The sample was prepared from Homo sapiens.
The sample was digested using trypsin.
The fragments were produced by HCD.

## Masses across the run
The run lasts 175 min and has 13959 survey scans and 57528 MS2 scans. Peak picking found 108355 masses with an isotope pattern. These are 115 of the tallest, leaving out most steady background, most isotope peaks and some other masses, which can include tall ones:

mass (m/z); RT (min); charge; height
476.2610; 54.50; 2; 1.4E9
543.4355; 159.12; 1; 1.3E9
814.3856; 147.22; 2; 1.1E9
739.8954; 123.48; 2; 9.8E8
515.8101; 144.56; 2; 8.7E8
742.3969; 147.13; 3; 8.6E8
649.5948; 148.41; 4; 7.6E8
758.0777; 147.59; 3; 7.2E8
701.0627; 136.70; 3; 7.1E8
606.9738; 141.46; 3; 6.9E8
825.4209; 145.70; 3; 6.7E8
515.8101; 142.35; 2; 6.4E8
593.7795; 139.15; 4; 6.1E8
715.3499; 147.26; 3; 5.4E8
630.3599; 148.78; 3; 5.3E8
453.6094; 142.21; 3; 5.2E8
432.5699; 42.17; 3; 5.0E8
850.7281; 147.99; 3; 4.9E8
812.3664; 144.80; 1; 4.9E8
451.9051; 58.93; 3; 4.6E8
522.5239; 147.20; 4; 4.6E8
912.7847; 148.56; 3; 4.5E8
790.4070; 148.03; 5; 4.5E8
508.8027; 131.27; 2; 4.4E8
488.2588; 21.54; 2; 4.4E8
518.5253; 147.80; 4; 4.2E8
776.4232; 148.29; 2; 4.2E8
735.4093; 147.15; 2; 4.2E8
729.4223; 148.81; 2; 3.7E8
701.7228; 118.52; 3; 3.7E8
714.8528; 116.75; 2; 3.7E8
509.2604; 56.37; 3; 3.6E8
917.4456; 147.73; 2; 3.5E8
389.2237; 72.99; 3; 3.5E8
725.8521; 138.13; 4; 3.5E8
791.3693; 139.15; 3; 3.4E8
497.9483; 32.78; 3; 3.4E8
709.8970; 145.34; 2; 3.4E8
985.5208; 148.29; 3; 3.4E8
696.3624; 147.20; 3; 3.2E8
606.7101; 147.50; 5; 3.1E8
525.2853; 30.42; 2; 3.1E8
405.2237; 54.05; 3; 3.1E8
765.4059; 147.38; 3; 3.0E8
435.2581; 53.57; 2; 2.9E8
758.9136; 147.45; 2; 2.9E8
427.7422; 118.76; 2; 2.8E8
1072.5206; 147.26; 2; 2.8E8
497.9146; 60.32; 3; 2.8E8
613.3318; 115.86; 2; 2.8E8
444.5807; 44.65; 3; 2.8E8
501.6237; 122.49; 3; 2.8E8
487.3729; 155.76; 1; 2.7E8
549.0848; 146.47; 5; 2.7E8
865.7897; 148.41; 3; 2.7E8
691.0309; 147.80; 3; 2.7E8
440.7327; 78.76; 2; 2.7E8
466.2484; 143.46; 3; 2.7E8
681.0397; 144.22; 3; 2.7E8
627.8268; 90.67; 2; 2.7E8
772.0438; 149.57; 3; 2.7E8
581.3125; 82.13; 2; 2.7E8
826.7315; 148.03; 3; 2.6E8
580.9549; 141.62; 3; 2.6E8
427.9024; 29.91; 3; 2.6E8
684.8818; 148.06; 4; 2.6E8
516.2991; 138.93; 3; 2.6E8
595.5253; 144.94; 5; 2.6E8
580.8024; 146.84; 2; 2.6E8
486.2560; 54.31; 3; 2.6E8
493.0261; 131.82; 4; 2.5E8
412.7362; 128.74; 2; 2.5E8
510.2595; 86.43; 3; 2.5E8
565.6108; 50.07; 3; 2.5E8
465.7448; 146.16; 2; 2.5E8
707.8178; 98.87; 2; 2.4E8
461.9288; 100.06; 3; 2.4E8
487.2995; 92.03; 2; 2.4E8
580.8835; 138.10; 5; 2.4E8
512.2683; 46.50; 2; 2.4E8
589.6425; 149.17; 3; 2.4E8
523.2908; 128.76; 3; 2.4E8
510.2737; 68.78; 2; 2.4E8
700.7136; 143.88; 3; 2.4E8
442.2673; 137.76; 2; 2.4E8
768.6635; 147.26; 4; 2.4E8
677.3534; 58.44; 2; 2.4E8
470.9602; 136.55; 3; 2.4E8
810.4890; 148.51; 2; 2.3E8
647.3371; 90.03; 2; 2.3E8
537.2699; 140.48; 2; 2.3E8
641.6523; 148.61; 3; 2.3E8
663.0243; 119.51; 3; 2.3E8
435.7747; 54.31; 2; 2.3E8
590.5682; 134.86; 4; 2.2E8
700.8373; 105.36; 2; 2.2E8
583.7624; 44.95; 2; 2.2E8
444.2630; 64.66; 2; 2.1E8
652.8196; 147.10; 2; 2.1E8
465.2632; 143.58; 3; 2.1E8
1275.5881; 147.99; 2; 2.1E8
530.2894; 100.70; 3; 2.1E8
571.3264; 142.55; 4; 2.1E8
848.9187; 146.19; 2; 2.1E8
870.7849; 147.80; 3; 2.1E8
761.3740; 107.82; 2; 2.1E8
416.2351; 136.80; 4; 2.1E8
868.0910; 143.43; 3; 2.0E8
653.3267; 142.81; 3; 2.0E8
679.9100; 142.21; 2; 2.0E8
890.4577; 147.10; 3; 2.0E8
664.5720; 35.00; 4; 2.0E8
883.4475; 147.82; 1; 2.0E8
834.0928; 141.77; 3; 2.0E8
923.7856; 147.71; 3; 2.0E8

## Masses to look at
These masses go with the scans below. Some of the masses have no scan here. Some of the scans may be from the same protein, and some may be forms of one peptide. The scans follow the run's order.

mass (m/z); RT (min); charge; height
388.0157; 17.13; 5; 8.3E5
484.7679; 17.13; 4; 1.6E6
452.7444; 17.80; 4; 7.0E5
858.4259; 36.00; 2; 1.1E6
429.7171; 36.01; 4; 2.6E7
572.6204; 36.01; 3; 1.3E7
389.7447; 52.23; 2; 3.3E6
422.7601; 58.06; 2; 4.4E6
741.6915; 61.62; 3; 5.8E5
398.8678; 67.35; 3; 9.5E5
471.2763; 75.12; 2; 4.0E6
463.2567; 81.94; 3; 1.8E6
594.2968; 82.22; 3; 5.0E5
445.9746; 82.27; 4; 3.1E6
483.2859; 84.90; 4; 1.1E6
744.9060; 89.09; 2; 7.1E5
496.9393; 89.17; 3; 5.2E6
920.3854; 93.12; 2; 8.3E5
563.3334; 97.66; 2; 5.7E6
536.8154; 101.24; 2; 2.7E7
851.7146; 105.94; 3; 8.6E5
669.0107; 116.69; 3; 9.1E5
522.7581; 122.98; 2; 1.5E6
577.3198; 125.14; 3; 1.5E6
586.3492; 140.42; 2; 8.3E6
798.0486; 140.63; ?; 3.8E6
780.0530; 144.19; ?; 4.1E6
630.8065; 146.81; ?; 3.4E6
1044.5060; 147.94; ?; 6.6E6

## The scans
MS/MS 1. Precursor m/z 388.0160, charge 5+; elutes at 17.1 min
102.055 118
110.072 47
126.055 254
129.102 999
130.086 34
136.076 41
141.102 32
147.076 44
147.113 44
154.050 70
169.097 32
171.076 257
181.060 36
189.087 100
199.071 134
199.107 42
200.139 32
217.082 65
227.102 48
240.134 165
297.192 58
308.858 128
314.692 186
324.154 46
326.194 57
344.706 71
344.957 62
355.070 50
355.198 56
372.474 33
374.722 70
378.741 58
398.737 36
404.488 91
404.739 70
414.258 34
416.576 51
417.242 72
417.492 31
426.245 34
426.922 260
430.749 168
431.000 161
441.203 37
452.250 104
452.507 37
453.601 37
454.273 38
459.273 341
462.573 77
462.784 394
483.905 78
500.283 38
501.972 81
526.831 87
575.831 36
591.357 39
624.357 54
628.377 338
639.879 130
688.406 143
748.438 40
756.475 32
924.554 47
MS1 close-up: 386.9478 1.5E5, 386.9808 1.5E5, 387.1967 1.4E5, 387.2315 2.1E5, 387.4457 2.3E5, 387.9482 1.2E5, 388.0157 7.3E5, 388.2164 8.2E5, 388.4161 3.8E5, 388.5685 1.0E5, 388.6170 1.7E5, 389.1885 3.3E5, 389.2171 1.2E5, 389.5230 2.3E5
What it could be: {"ESSEKPPEKPAKPERVK": "high"}
Annotated peaks:
102.06	a1
129.10	y1-H2O
130.09	y1-NH3
141.10	int. PA-CO
147.11	y1
169.10	int. PA
189.09	a2
199.07	b2-H2O
199.11	int. PE-CO
200.14	int. AK
217.08	b2
227.10	int. PE
297.19	int. KPA
308.86	y8+++
314.69	y5++
324.15	int. PPE
355.20	int. EKP
378.74	y6++
414.26	y7++
426.92	y11+++
452.25	int. EKPP
454.27	y8-NH3++
459.27	y12+++
462.78	y8++
501.97	y13+++
526.83	y9++
591.36	y10++
628.38	y5
639.88	y11++
688.41	y12++
756.48	y6
924.55	y8

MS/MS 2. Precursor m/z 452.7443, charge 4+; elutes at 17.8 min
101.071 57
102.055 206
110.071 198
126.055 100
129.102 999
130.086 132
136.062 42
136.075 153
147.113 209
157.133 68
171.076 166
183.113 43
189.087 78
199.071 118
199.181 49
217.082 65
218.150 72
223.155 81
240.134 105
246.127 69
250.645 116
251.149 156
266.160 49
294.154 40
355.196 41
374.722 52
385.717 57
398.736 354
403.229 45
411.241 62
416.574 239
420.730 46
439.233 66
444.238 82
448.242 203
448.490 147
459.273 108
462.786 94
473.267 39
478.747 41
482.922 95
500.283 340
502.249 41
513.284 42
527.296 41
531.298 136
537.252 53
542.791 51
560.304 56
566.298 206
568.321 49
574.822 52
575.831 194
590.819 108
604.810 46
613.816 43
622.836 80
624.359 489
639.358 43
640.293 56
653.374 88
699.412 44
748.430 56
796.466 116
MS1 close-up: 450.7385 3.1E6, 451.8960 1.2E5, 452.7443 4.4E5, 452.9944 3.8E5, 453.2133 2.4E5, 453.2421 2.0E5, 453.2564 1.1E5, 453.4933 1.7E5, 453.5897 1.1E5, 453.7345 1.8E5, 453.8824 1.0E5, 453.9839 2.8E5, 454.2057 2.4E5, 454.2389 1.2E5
Against scan 1, the neutral mass is about 128.10 Da lighter. Shared peaks include that scan's b2. Moved by the same mass, divided by the ion's charge: that scan's y5 to 500.28 (y4 here), y5++ to 250.65 (y4++ here), y8 to 796.47 (y7 here), y8++ to 398.74 (y7++ here), y8+++ to 266.16 (y7+++ here).
What it could be: {"ESSEKPPEKPAKPERV": "high"}
Annotated peaks:
102.06	a1
189.09	a2
199.07	b2-H2O
217.08	b2
250.65	y4++
266.16	y7+++
355.20	int. EKP
398.74	y7++
403.23	y3
416.57	y11+++
448.24	precursor-H2O++++
448.49	precursor-NH3++++
459.27	y12+++
462.79	y8++
500.28	y4
531.30	y14+++
560.30	y15+++
575.83	y10++
624.36	y11++
640.29	b6-H2O
699.41	y6
796.47	y7

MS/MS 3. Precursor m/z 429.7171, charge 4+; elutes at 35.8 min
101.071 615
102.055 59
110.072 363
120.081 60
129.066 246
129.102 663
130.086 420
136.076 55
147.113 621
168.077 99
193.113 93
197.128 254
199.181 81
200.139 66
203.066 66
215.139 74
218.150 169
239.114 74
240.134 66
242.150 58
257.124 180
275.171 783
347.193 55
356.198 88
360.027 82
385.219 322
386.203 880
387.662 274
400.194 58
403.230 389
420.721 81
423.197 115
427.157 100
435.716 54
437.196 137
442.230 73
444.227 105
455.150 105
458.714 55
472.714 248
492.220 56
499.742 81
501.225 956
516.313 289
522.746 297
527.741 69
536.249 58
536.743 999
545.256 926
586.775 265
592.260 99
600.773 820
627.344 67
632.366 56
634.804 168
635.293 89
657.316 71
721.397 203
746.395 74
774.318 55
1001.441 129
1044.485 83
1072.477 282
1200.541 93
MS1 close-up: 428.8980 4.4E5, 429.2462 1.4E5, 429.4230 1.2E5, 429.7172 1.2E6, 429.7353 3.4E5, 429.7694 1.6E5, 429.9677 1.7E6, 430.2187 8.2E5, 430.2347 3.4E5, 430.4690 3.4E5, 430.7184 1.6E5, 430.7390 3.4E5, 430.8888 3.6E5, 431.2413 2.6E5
What it could be: {"SDDHYRVAGAQIQGAK": "high"}
Annotated peaks:
101.07	imm Q
110.07	imm H
129.07	int. AG
129.10	y1-H2O
130.09	y1-NH3
136.08	imm Y
147.11	y1
200.14	y2-H2O
203.07	b2
218.15	y2
242.15	int. QI
257.12	int. GAQ
275.17	y3
385.22	y4-H2O
386.20	y4-NH3
387.66	b6++
403.23	y4
427.16	a4
437.20	b7++
455.15	b4
472.71	b8++
492.22	b9-H2O++
501.23	b9++
516.31	y5
527.74	b10-H2O++
536.74	b10++
592.26	b11-NH3++
600.77	b11++
627.34	y6-NH3
657.32	b12++
774.32	b6
1001.44	b9
1044.49	a10
1072.48	b10
1200.54	b11

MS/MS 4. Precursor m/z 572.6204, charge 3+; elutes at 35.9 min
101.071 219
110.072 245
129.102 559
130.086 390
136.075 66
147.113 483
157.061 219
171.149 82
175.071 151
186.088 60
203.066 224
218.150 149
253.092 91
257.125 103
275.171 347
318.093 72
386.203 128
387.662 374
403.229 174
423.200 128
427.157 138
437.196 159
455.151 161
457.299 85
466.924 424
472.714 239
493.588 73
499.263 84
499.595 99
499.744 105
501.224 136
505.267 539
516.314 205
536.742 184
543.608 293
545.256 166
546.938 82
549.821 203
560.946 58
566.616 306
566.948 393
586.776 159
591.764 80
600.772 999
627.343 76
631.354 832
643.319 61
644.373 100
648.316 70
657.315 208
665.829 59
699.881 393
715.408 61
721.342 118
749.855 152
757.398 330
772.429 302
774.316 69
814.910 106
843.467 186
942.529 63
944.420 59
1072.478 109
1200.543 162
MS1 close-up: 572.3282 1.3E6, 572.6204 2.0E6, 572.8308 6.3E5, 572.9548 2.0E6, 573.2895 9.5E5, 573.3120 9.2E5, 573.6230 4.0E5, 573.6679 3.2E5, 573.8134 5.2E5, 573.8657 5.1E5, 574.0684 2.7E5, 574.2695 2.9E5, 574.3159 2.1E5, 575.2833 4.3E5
The same neutral mass as scan 3, at another charge and at about the same time. The peaks in common include that scan's b11, b11++, b12++, y1, y2, y3, y4 and y5.
What it could be: {"SDDHYRVAGAQIQGAK": "high"}
Annotated peaks:
101.07	imm Q
110.07	imm H
129.10	y1-H2O
130.09	y1-NH3
136.08	imm Y
147.11	y1
175.07	a2
186.09	int. QG
203.07	b2
218.15	y2
253.09	int. DH
257.13	int. GAQ
275.17	y3
318.09	b3
386.20	y4-NH3
387.66	b6++
403.23	y4
427.16	a4
437.20	b7++
455.15	b4
466.92	y13+++
472.71	b8++
501.22	b9++
505.27	y14+++
516.31	y5
536.74	b10++
543.61	y15+++
549.82	y11++
566.62	precursor-H2O+++
566.95	precursor-NH3+++
591.76	b11-H2O++
600.77	b11++
627.34	y6-NH3
631.35	y12++
644.37	y6
657.32	b12++
699.88	y13++
715.41	y7
721.34	b13++
749.86	b14++
757.40	y14++
772.43	y8
774.32	b6
814.91	y15++
843.47	y9
942.53	y10
944.42	b8
1072.48	b10
1200.54	b11

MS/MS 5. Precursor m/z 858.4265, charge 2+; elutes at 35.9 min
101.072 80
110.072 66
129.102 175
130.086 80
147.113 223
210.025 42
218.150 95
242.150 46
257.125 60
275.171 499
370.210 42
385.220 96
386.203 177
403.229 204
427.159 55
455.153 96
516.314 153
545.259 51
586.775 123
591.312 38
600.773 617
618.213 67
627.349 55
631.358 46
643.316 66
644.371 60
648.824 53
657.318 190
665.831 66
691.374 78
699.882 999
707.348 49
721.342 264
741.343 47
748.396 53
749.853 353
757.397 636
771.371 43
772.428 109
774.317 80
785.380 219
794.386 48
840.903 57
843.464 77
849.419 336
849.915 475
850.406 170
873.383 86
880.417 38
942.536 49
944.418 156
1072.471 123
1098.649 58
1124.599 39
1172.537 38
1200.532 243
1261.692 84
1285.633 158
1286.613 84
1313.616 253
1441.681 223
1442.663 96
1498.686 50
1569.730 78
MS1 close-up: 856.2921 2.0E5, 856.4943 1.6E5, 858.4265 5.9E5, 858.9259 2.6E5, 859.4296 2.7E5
Same neutral mass as scan 3, in a different charge state and at about the same time. Recurring here: that scan's b11, b11++, b12++, y1, y2, y3, y4 and y5.
What it could be: {"SDDHYRVAGAQIQGAK": "high"}
Annotated peaks:
101.07	imm Q
110.07	imm H
129.10	y1-H2O
130.09	y1-NH3
147.11	y1
218.15	y2
242.15	int. QI
257.13	int. GAQ
275.17	y3
370.21	int. QIQ
385.22	y4-H2O
386.20	y4-NH3
403.23	y4
427.16	a4
455.15	b4
516.31	y5
600.77	b11++
618.21	b5
627.35	y6-NH3
631.36	y12++
644.37	y6
657.32	b12++
691.37	y13-NH3++
699.88	y13++
721.34	b13++
741.34	b14-NH3++
748.40	y14-H2O++
749.85	b14++
757.40	y14++
772.43	y8
774.32	b6
785.38	b15++
843.46	y9
849.42	precursor-H2O++
849.92	precursor-NH3++
873.38	b7
942.54	y10
944.42	b8
1072.47	b10
1098.65	y11
1172.54	a11
1200.53	b11
1261.69	y12
1285.63	a12
1313.62	b12
1441.68	b13
1498.69	b14
1569.73	b15

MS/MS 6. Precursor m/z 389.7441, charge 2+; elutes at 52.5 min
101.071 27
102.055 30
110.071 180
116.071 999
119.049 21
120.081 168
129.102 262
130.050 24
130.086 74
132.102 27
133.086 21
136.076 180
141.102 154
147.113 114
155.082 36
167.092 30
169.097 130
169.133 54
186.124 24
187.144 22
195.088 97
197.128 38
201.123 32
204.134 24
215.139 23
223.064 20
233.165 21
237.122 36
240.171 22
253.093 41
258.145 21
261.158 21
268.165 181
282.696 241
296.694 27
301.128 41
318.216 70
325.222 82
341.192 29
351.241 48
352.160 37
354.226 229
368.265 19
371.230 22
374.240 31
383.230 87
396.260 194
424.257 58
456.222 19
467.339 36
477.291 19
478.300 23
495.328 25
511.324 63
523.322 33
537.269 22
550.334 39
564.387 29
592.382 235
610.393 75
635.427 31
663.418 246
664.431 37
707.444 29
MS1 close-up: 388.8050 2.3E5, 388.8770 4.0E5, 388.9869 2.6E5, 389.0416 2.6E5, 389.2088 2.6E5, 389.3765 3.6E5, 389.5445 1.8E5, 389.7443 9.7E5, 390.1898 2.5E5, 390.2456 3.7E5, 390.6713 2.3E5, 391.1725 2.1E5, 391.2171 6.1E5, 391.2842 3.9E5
What it could be: {"APVKPGIP": "high"}
Annotated peaks:
116.07	y1
141.10	a2
155.08	int. PG
169.10	b2
169.13	int. PV-CO
197.13	int. PV
240.17	a3
268.17	b3
325.22	int. PVK
354.23	y7++
368.27	a4
383.23	y4
396.26	b4
511.32	y5
550.33	b6
592.38	int. PVKPGI
610.39	y6
635.43	a7
663.42	b7
707.44	y7

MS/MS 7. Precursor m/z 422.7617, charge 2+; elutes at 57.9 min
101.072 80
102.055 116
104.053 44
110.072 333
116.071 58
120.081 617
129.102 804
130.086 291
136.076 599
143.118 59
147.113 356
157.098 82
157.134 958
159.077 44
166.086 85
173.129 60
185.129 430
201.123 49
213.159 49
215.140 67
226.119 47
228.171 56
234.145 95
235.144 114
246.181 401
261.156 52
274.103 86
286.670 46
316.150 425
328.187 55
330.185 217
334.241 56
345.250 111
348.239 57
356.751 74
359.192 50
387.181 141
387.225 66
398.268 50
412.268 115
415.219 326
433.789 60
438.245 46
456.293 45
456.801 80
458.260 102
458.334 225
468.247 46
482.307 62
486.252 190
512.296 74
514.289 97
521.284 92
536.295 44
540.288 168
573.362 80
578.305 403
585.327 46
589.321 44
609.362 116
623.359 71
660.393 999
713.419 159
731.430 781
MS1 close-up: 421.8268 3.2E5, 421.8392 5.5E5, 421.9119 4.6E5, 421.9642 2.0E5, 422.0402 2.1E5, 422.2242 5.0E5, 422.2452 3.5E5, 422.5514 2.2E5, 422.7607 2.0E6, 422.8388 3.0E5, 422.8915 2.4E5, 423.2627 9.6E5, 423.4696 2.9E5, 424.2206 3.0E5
What it could be: {"LASDLVVK": "high"}
Annotated peaks:
129.10	y1-H2O
130.09	y1-NH3
147.11	y1
157.13	a2
159.08	int. AS
185.13	b2
213.16	int. LV
228.17	y2-H2O
246.18	y2
274.10	int. ASD
316.15	int. SDL
328.19	int. DLV
345.25	y3
415.22	int. SDLV
458.33	y4
573.36	y5
660.39	y6
713.42	y7-H2O
731.43	y7

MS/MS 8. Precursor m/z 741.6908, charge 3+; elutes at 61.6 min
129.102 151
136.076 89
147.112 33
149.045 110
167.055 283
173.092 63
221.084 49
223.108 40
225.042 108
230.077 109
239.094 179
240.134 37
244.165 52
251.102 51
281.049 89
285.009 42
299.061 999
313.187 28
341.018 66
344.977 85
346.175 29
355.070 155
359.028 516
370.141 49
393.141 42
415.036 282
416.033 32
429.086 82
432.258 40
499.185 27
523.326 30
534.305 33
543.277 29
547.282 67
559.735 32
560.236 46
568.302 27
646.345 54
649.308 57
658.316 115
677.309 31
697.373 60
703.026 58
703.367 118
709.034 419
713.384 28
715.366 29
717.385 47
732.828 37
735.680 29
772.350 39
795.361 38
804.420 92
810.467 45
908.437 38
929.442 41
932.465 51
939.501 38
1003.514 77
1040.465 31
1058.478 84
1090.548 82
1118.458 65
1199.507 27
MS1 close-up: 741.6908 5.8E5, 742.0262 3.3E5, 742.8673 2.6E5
What it could be: {"EAAAGRNTSAEKELSSPIS[Phospho]PK": "low", "EAAAGRNTSAEKELSS[Phospho]PISPK": "very low", "EAAAGRNTSAEKELS[Phospho]SPISPK": "very low"}
The doubt is over which residue is modified.
Annotated peaks (first sequence):
129.10	y1-H2O
147.11	y1
173.09	a2
244.17	y2
313.19	y3-H3PO4
523.33	y5-H3PO4
534.31	y10-H3PO4++
649.31	b13-H2O++
658.32	b13++
709.03	precursor-H3PO4+++
735.68	precursor-H2O+++
795.36	y7
810.47	y8-H3PO4
908.44	y8
929.44	b10
939.50	y9-H3PO4
1040.47	b11-H2O
1058.48	b11

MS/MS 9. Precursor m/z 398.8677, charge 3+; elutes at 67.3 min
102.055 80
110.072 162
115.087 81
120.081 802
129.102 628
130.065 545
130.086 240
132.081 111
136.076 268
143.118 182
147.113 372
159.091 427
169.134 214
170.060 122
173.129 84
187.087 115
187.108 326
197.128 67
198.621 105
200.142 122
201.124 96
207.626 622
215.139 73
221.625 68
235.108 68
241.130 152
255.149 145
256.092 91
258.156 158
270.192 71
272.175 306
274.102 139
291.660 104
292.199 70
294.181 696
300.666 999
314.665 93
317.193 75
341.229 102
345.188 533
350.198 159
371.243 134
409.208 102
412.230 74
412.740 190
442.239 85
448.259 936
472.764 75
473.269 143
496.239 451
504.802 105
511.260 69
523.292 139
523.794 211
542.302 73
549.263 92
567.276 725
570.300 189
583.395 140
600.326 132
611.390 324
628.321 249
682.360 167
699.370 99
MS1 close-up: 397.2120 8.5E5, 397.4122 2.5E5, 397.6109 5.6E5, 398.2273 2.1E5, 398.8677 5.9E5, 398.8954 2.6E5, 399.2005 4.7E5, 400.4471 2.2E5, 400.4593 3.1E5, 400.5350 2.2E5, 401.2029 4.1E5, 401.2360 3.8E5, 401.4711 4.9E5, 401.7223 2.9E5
What it could be: {"TRSPWASDFK": "high"}
Annotated peaks:
120.08	imm F
129.10	y1-H2O
130.09	y1-NH3
147.11	y1
159.09	imm W
221.63	b4++
241.13	b2-NH3
256.09	int. ASD-H2O
258.16	b2
274.10	int. ASD
294.18	y2
314.67	b5++
317.19	a3
345.19	b3
409.21	y3
442.24	b4
496.24	y4
549.26	y5-H2O
567.28	y5
600.33	a5
628.32	b5

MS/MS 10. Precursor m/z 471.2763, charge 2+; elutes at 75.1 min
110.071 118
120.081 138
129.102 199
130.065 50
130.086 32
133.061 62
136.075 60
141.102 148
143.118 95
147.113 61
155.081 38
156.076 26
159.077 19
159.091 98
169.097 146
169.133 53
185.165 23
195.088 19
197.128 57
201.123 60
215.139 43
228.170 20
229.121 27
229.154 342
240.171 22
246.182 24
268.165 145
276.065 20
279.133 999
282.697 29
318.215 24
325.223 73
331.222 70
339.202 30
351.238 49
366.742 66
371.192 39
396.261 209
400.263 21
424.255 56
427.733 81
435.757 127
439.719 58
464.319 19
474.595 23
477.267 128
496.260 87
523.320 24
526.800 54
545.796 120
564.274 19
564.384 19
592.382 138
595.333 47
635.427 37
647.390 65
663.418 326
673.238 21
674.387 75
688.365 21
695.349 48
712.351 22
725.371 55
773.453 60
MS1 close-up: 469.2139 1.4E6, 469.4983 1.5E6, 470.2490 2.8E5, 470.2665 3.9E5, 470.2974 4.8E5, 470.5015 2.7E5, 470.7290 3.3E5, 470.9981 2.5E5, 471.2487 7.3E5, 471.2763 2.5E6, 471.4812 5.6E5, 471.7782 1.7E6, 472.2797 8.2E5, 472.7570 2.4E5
Against scan 6, this peptide measures about 163.06 Da heavier. Recurring here: scan 6's b2, b3, b4 and b7. Moved by the same mass, divided by the ion's charge: that scan's y1 to 279.13 (y2 here), y5 to 674.39 (y6 here), y6 to 773.45 (y7 here), y7++ to 435.76 (y8++ here).
What it could be: {"APVKPGIPY": "fairly high"}
Annotated peaks:
136.08	imm Y
141.10	a2
155.08	int. PG
169.10	b2
169.13	int. PV-CO
197.13	int. PV
228.17	int. VK
240.17	a3
268.17	b3
279.13	y2
325.22	int. PVK
396.26	b4
435.76	y8++
592.38	int. PVKPGI
635.43	a7
663.42	b7
674.39	y6
773.45	y7

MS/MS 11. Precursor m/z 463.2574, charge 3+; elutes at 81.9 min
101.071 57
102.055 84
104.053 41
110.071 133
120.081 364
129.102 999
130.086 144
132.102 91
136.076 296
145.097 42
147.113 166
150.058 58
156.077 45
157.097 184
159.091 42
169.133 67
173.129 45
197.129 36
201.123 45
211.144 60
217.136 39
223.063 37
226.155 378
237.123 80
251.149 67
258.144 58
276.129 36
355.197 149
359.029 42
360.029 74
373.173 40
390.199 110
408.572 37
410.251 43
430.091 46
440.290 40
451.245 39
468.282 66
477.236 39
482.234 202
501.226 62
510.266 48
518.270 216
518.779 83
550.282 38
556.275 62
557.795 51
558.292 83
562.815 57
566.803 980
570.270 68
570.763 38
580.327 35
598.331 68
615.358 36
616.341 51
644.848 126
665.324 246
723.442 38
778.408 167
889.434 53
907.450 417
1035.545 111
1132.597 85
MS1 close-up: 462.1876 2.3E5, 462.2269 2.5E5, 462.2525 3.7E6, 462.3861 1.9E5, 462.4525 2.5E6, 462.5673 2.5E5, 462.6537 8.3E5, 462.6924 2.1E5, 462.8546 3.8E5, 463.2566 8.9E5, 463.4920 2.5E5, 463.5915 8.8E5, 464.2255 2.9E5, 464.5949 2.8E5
What it could be: {"VGVPKEIFQNEK": "high"}
Annotated peaks:
101.07	imm Q
102.06	imm E
120.08	imm F
129.10	a2
130.09	y1-NH3
147.11	y1
157.10	b2
169.13	int. VP-CO
197.13	int. VP
226.16	int. PK
258.14	y2-H2O
355.20	int. PKE
373.17	y3-NH3
390.20	y3
468.28	int. PKEI
501.23	y4-NH3
557.80	y9-H2O++
558.29	y9-NH3++
566.80	y9++
616.34	y10++
644.85	y11++
665.32	y5
723.44	b7
778.41	y6
889.43	y7-H2O
907.45	y7
1035.55	y8
1132.60	y9

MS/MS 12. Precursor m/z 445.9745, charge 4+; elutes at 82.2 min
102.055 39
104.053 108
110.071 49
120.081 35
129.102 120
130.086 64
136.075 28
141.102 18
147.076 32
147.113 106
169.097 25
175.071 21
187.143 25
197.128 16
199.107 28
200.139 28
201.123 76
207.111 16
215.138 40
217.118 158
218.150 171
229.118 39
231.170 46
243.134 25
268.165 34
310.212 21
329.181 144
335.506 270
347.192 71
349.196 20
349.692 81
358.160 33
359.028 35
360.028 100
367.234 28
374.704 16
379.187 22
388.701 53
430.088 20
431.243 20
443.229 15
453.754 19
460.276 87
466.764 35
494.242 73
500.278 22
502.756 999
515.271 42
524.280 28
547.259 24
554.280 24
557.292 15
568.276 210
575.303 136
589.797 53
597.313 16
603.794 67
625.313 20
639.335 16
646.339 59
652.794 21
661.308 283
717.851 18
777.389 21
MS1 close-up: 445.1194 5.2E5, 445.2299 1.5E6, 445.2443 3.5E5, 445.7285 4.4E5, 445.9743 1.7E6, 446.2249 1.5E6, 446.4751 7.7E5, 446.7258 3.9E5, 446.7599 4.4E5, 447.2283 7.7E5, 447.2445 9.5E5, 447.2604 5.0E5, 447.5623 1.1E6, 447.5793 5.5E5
What it could be: {"YRYRHLDMADLEAK": "high"}
Annotated peaks:
102.06	imm E
104.05	imm M
110.07	imm H
129.10	y1-H2O
130.09	y1-NH3
136.08	imm Y
147.11	y1
200.14	y2-H2O
201.12	y2-NH3
215.14	int. LE-CO
218.15	y2
229.12	int. LD
243.13	int. LE
329.18	y3-H2O
335.51	b7+++
347.19	y3
358.16	int. DLE
379.19	b8+++
388.70	b5++
460.28	y4
494.24	b7-NH3++
502.76	b7++
557.29	y5-H2O
568.28	b8++
575.30	y5
603.79	b9++
639.34	b4
646.34	y6
652.79	b10-NH3++
661.31	b10++
717.85	b11++

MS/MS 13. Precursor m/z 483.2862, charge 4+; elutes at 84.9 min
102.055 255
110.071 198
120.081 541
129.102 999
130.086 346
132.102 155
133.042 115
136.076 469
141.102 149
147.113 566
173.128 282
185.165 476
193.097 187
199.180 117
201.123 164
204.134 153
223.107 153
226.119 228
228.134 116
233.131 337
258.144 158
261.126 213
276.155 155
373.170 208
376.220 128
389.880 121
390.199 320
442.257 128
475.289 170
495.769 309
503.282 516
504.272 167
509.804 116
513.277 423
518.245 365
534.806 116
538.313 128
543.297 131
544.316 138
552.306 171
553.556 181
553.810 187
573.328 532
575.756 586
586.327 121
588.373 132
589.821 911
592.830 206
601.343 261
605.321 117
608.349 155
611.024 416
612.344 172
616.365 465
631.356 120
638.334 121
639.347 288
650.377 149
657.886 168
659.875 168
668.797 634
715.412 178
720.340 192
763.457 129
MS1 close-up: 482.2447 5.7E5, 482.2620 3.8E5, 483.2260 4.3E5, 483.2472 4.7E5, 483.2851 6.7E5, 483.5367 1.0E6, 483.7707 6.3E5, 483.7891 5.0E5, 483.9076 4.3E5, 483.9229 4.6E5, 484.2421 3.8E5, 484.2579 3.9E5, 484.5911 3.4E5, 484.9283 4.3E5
What it could be: {"VLHRDLKPQNLLINEK": "high"}
Annotated peaks:
102.06	imm E
110.07	imm H
129.10	y1-H2O
130.09	y1-NH3
147.11	y1
185.17	a2
258.14	y2-H2O
276.16	y2
373.17	y3-NH3
390.20	y3
503.28	y4
534.81	y9++
544.32	b9++
573.33	y14+++
592.83	b10-NH3++
601.34	b10++
611.02	y15+++
616.37	y5
657.89	b11++

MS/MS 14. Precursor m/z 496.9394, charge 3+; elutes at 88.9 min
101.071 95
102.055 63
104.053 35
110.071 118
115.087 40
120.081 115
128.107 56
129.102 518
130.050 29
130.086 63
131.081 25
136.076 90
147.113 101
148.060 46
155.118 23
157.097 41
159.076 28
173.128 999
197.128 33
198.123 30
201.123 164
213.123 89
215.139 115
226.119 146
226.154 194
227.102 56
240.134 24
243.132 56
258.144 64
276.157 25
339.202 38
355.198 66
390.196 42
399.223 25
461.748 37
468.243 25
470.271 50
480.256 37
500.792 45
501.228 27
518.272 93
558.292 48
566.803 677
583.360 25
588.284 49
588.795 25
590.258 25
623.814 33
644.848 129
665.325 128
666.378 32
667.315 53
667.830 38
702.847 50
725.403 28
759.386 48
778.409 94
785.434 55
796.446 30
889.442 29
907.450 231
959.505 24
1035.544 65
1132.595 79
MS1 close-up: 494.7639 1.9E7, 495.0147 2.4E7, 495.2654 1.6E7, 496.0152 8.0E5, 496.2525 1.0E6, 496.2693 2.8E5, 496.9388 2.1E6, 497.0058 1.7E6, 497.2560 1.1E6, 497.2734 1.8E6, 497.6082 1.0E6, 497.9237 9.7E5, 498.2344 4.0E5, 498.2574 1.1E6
Relative to scan 11, the neutral mass is about 101.05 Da heavier. Shared peaks include scan 11's y3, y5, y6, y7, y8, y9, y9++ and y11++. Moved by the same mass: scan 11's b2 to 258.14 (b3 here).
What it could be: {"TVGVPKEIFQNEK": "high"}
Annotated peaks:
101.07	imm Q
102.06	imm E
120.08	imm F
129.10	y1-H2O
130.09	y1-NH3
147.11	y1
157.10	int. VG
173.13	a2
197.13	int. VP
201.12	b2
215.14	int. EI-CO
226.15	int. PK
240.13	b3-H2O
243.13	int. EI
258.14	b3
276.16	y2
339.20	b4-H2O
355.20	int. PKE
390.20	y3
501.23	y4-NH3
518.27	y8++
558.29	y9-NH3++
566.80	y9++
644.85	y11++
665.33	y5
778.41	y6
889.44	y7-H2O
907.45	y7
1035.54	y8
1132.60	y9

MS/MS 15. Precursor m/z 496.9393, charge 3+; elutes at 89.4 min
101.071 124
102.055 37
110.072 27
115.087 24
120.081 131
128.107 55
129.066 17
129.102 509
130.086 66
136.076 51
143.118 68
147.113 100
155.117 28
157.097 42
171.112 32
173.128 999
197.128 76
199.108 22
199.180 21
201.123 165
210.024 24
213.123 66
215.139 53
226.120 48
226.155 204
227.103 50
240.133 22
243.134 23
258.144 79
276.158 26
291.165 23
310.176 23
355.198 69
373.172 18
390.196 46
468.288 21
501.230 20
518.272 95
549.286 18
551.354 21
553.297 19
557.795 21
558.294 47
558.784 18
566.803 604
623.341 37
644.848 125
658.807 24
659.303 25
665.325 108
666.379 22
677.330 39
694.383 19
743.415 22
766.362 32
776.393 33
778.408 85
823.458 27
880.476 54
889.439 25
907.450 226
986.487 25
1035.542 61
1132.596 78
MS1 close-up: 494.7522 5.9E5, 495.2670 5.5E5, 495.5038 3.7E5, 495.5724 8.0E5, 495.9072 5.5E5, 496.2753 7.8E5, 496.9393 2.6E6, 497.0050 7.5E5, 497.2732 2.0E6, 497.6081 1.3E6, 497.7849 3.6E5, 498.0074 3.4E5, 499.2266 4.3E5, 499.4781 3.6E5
The same precursor as scan 14. The peaks in common include scan 14's y5, y6, y7, y8, y8++, y9, y9++ and y11++.
What it could be: {"TVGVPKEIFQNEK": "high"}
Annotated peaks:
101.07	imm Q
102.06	imm E
120.08	imm F
129.10	y1-H2O
130.09	y1-NH3
147.11	y1
157.10	int. VG
173.13	a2
197.13	int. VP
201.12	b2
215.14	int. EI-CO
226.16	int. PK
240.13	b3-H2O
243.13	int. EI
258.14	b3
276.16	y2
355.20	int. PKE
373.17	y3-NH3
390.20	y3
501.23	y4-NH3
518.27	y8++
557.80	y9-H2O++
558.29	y9-NH3++
566.80	y9++
644.85	y11++
665.33	y5
694.38	y12++
778.41	y6
889.44	y7-H2O
907.45	y7
1035.54	y8
1132.60	y9

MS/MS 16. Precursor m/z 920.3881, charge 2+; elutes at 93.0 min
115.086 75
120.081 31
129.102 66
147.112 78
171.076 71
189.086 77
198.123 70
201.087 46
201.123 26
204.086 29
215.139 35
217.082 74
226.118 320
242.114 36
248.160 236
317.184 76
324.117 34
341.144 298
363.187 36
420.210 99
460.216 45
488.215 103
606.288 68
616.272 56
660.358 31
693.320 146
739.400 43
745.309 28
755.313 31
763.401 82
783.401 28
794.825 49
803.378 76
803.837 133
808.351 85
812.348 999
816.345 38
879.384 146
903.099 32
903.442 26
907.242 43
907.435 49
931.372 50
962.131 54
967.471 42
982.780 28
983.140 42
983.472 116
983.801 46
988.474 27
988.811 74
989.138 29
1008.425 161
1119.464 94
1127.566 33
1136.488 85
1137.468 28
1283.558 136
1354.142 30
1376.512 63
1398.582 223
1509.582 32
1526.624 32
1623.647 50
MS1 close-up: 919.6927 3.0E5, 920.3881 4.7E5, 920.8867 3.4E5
What it could be: {"SEPQDFQEADSWGDTK": "high"}
Annotated peaks:
120.08	imm F
129.10	y1-H2O
147.11	y1
189.09	a2
198.12	int. PQ-CO
201.09	int. EA
217.08	b2
226.12	int. PQ
248.16	y2
341.14	int. PQD
363.19	y3
420.21	y4
488.22	int. PQDF
606.29	y5
616.27	int. PQDFQ
693.32	y6
755.31	y13-NH3++
803.84	y14-NH3++
808.35	y7
812.35	y14++
879.38	y8
1008.43	y9
1119.46	y10-NH3
1136.49	y10
1283.56	y11
1398.58	y12

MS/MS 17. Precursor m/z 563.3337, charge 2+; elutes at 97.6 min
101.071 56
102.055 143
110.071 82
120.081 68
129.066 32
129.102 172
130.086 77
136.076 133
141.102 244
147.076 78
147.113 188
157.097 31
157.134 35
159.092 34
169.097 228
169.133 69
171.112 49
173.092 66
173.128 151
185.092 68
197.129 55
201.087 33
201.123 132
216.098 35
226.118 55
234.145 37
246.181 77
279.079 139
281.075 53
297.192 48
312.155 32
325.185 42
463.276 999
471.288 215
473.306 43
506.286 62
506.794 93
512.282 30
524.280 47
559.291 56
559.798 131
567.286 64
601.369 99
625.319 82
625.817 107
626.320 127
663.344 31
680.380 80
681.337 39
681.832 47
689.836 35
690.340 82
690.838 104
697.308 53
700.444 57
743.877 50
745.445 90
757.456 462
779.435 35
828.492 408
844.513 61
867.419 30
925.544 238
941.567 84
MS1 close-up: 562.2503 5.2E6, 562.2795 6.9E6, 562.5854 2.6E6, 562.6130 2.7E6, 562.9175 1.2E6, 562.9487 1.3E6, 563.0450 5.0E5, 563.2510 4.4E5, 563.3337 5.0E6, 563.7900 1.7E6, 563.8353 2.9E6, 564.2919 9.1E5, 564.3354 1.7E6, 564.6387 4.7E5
What it could be: {"LSPAGVQNLVK": "high"}
Annotated peaks:
101.07	imm Q
129.07	int. AG
129.10	y1-H2O
130.09	y1-NH3
141.10	int. PA-CO
147.11	y1
157.10	int. GV
169.10	int. PA
173.13	a2
185.09	int. SP
201.12	b2
226.12	int. PAG
246.18	y2
325.19	int. PAGV
463.28	y9++
473.31	y4
506.79	y10++
567.29	int. PAGVQN
601.37	y5
757.46	y7
828.49	y8
925.54	y9

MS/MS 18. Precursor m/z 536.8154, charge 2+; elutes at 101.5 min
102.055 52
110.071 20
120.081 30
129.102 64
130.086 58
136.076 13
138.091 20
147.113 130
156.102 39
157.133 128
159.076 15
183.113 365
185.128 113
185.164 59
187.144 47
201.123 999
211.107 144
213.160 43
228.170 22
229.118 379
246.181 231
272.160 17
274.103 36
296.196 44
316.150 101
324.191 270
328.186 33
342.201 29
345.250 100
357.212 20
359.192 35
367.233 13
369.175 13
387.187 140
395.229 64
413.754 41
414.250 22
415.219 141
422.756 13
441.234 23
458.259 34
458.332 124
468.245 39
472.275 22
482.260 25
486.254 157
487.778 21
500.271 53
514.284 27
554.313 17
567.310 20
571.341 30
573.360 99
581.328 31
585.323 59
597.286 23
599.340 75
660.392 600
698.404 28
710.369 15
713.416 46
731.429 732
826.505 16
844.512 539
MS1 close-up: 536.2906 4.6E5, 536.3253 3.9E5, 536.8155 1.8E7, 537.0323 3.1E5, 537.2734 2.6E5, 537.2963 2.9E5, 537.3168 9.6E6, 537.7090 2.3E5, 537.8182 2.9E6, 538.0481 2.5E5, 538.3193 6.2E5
Compared with scan 7, this peptide measures about 228.11 Da heavier. The peaks in common include scan 7's y1, y2, y3, y4, y5, y6 and y7.
What it could be: {"EVLASDLVVK": "high"}
Annotated peaks:
102.06	a1
129.10	y1-H2O
130.09	y1-NH3
147.11	y1
157.13	int. LA-CO
159.08	int. AS
185.13	int. LA
185.16	int. VL-CO
201.12	a2
211.11	b2-H2O
213.16	int. VL
228.17	y2-H2O
229.12	b2
246.18	y2
272.16	int. LAS
274.10	int. ASD
316.15	int. SDL
324.19	b3-H2O
328.19	int. DLV
342.20	b3
345.25	y3
357.21	y7-H2O++
387.19	int. LASD
395.23	b4-H2O
413.75	y8-H2O++
414.25	y8-NH3++
415.22	int. SDLV
422.76	y8++
458.33	y4
472.28	a5
482.26	b5-H2O
500.27	b5
573.36	y5
597.29	b6-H2O
660.39	y6
710.37	b7-H2O
713.42	y7-H2O
731.43	y7
826.51	y8-H2O
844.51	y8

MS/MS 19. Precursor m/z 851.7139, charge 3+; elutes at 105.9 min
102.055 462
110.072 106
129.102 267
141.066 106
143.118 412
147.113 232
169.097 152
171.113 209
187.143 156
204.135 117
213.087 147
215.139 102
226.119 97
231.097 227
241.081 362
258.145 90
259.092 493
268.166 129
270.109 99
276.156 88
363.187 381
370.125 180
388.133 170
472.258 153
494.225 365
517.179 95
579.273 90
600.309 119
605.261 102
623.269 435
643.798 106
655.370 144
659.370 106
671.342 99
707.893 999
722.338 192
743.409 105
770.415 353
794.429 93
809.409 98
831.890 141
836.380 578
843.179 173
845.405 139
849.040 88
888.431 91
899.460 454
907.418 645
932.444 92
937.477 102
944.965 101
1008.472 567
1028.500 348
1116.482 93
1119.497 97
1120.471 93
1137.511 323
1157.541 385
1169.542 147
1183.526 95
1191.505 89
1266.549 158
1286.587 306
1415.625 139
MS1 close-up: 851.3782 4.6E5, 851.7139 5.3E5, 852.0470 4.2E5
What it could be: {"GLSGERAVEEEEEETANVEMSEK via the M+1 peak": "high"}
Annotated peaks:
102.06	imm E
129.10	y1-H2O
143.12	a2
147.11	y1
171.11	b2
213.09	int. ET-H2O
231.10	int. ET
241.08	int. EE-H2O
258.15	b3
259.09	int. EE
276.16	y2
363.19	y3
370.13	int. EEE-H2O
388.13	int. EEE
494.23	y4
517.18	int. EEEE
579.27	b11++
600.31	b6
605.26	y5-H2O
623.27	y5
643.80	b12++
671.34	b7
722.34	y6
770.42	b8
836.38	y7
899.46	b9
907.42	y8
1008.47	y9
1028.50	b10
1119.50	y19++
1120.47	y10-NH3
1137.51	y10
1157.54	b11
1191.51	y21++
1266.55	y11
1286.59	b12
1415.63	b13

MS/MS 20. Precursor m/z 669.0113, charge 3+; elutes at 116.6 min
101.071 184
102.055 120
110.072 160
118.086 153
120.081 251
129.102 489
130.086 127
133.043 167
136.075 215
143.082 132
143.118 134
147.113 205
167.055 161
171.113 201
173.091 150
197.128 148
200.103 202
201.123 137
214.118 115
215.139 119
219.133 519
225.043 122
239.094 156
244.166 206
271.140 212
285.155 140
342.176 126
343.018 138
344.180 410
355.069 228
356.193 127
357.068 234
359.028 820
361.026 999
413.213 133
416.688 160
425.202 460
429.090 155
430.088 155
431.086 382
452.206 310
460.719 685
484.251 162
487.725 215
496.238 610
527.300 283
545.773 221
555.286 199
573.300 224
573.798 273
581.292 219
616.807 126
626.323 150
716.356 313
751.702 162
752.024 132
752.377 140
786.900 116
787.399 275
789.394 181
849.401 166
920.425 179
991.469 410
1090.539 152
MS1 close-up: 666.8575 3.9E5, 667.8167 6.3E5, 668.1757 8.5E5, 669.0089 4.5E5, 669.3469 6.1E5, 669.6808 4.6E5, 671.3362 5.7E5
What it could be: {"AAQHQANQAAVAAQAAAAAATV": "high"}
Annotated peaks:
101.07	imm Q
110.07	imm H
118.09	y1
143.08	b2
201.12	y2-H2O
214.12	int. AAA
219.13	y2
271.14	b3
285.16	int. AAAA
342.18	int. AAQA
416.69	b8-NH3++
425.20	b8++
452.21	b9-NH3++
460.72	b9++
487.73	b10-NH3++
496.24	b10++
545.77	b11++
581.29	b12++
616.81	b13++
716.36	b15++
787.40	b17++
849.40	b8
920.43	b9
991.47	b10
1090.54	b11

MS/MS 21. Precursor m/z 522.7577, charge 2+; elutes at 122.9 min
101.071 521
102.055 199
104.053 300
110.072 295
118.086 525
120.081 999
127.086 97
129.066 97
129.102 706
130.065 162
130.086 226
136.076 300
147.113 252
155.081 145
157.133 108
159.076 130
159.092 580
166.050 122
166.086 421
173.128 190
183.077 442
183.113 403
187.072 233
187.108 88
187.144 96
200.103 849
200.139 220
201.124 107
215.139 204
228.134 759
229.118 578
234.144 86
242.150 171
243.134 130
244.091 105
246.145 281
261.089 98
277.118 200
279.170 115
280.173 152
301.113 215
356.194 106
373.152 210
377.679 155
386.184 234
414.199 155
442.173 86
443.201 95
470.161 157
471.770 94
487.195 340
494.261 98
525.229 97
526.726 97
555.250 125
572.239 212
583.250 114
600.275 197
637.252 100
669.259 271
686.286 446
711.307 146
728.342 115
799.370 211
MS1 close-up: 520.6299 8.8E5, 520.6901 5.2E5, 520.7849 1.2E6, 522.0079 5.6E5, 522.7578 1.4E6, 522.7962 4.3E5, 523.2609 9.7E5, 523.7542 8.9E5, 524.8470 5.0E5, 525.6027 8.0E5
What it could be: {"AQWGENLQV": "high"}
Annotated peaks:
101.07	imm Q
102.06	imm E
118.09	y1
159.09	imm W
183.08	b2-NH3
200.10	b2
228.13	y2-H2O
229.12	y2-NH3
246.15	y2
301.11	int. GEN
356.19	int. NLQ
373.15	int. WGE
386.18	b3
414.20	int. GENL
443.20	b4
487.20	int. WGEN
572.24	b5
669.26	b6-NH3
686.29	b6
799.37	b7

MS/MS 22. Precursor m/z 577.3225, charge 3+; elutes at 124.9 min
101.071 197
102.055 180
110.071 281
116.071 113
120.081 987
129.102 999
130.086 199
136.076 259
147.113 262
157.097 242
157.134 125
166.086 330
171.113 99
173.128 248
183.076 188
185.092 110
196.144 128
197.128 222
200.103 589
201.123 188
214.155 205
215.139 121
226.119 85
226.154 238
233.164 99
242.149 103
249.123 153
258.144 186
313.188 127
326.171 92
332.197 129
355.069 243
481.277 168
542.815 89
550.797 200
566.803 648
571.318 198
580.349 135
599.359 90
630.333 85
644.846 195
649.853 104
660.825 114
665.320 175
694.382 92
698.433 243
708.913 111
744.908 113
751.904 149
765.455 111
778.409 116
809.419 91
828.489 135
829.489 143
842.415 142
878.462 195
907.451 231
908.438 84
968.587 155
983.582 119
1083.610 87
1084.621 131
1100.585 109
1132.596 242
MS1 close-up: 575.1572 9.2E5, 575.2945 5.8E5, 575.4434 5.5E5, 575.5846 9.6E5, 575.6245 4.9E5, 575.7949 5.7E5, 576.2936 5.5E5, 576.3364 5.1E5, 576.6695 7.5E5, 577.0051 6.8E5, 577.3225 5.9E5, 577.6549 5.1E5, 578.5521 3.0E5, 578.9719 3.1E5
Against scan 14, the neutral mass is about 241.15 Da heavier. Shared peaks include that scan's y1, y5, y6, y7, y9, y9++ and y11++.
What it could be: {"QLTVGVPKEIFQNEK": "high"}
Annotated peaks:
101.07	a1
102.06	imm E
120.08	imm F
129.10	y1-H2O
130.09	y1-NH3
147.11	y1
214.16	a2
242.15	b2
258.14	y2-H2O
326.17	b3-NH3
481.28	b5-H2O
566.80	y9++
571.32	precursor-H2O+++
580.35	b6-H2O
644.85	y11++
665.32	y5
694.38	y12++
744.91	y13++
778.41	y6
907.45	y7
1132.60	y9

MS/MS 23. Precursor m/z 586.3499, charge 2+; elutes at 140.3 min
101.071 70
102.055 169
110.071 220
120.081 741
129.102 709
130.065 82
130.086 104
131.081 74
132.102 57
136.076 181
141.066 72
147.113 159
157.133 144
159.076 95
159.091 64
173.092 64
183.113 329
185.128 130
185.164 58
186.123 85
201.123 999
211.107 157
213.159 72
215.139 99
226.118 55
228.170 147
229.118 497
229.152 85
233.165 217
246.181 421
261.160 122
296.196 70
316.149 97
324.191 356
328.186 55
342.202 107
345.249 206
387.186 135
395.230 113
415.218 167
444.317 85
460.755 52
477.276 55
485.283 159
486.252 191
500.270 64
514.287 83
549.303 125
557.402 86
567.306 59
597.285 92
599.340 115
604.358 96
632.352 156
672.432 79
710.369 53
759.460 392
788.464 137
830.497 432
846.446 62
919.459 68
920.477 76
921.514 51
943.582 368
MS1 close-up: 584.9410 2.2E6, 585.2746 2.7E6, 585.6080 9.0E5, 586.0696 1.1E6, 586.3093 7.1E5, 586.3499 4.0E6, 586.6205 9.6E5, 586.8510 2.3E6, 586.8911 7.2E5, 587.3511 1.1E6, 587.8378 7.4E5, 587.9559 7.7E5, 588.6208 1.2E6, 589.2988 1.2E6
Against scan 18, this peptide measures about 99.07 Da heavier. Recurring here: that scan's b2, b3 and b5. Shifted by that mass: that scan's y1 to 246.18 (y2 here), y2 to 345.25 (y3 here), y3 to 444.32 (y4 here), y4 to 557.40 (y5 here), y5 to 672.43 (y6 here).
What it could be: {"EVLASDLVVKV": "high"}
Annotated peaks:
102.06	a1
131.08	int. AS-CO
141.07	int. AS-H2O
157.13	int. LA-CO
159.08	int. AS
185.13	int. LA
185.16	int. VL-CO
201.12	a2
211.11	b2-H2O
213.16	int. VL
228.17	y2-H2O
229.12	b2
229.15	y2-NH3
246.18	y2
316.15	int. SDL
324.19	b3-H2O
328.19	int. DLV
342.20	b3
345.25	y3
387.19	int. LASD
395.23	b4-H2O
415.22	int. SDLV
444.32	y4
500.27	b5
557.40	y5
597.29	b6-H2O
672.43	y6
710.37	b7-H2O
759.46	y7
830.50	y8
943.58	y9

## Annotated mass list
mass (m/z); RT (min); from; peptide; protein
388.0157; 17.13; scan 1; ESSEKPPEKPAKPERVK; MAP1A
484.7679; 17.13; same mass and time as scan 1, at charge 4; ESSEKPPEKPAKPERVK; MAP1A
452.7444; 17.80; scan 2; ESSEKPPEKPAKPERV; MAP1A
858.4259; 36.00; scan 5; SDDHYRVAGAQIQGAK; NNT
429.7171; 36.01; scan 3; SDDHYRVAGAQIQGAK; NNT
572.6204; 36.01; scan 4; SDDHYRVAGAQIQGAK; NNT
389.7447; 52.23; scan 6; APVKPGIP; NNT
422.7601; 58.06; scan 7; LASDLVVK; NNT
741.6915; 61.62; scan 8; EAAAGRNTSAEKELSSPIS[Phospho]PK (site uncertain); MAP1A
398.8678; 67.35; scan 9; TRSPWASDFK; MAP1A
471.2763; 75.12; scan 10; APVKPGIPY; NNT
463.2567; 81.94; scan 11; VGVPKEIFQNEK; NNT
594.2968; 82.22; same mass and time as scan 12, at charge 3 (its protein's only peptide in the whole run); YRYRHLDMADLEAK; GCAT (rests on one peptide)
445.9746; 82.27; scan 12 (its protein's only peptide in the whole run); YRYRHLDMADLEAK; GCAT (rests on one peptide)
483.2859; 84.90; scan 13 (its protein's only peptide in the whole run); VLHRDLKPQNLLINEK; CDK17 (rests on one peptide)
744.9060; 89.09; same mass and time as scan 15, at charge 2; TVGVPKEIFQNEK; NNT
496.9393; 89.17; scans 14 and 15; TVGVPKEIFQNEK; NNT
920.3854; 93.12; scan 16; SEPQDFQEADSWGDTK; MAP1A
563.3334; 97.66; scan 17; LSPAGVQNLVK; NNT
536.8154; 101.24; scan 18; EVLASDLVVK; NNT
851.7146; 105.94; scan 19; GLSGERAVEEEEEETANVEMSEK via the M+1 peak; MAP1A
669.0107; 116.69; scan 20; AAQHQANQAAVAAQAAAAAATV; MBNL2
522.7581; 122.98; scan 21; AQWGENLQV; MAP1A
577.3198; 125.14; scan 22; QLTVGVPKEIFQNEK; NNT
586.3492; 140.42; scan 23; EVLASDLVVKV; NNT
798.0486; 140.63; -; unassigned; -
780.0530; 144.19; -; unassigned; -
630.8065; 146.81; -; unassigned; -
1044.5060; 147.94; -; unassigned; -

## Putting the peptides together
- Scans 1, 2, 8, 9, 16, 19 and 21: 7 peptides of Microtubule-associated protein 1A (MAP1A, P78559). These scans cover residues 365-381, 931-953, 1019-1034, 1747-1756, 2004-2024 and 2745-2753 of its 2803 residues.
- Scans 3, 4, 5, 6, 7, 10, 11, 14, 15, 17, 18, 22 and 23: 10 peptides of NAD(P) transhydrogenase, mitochondrial (NNT, Q13423). These scans cover residues 46-54, 56-70, 74-84 and 102-128 of its 1086 residues.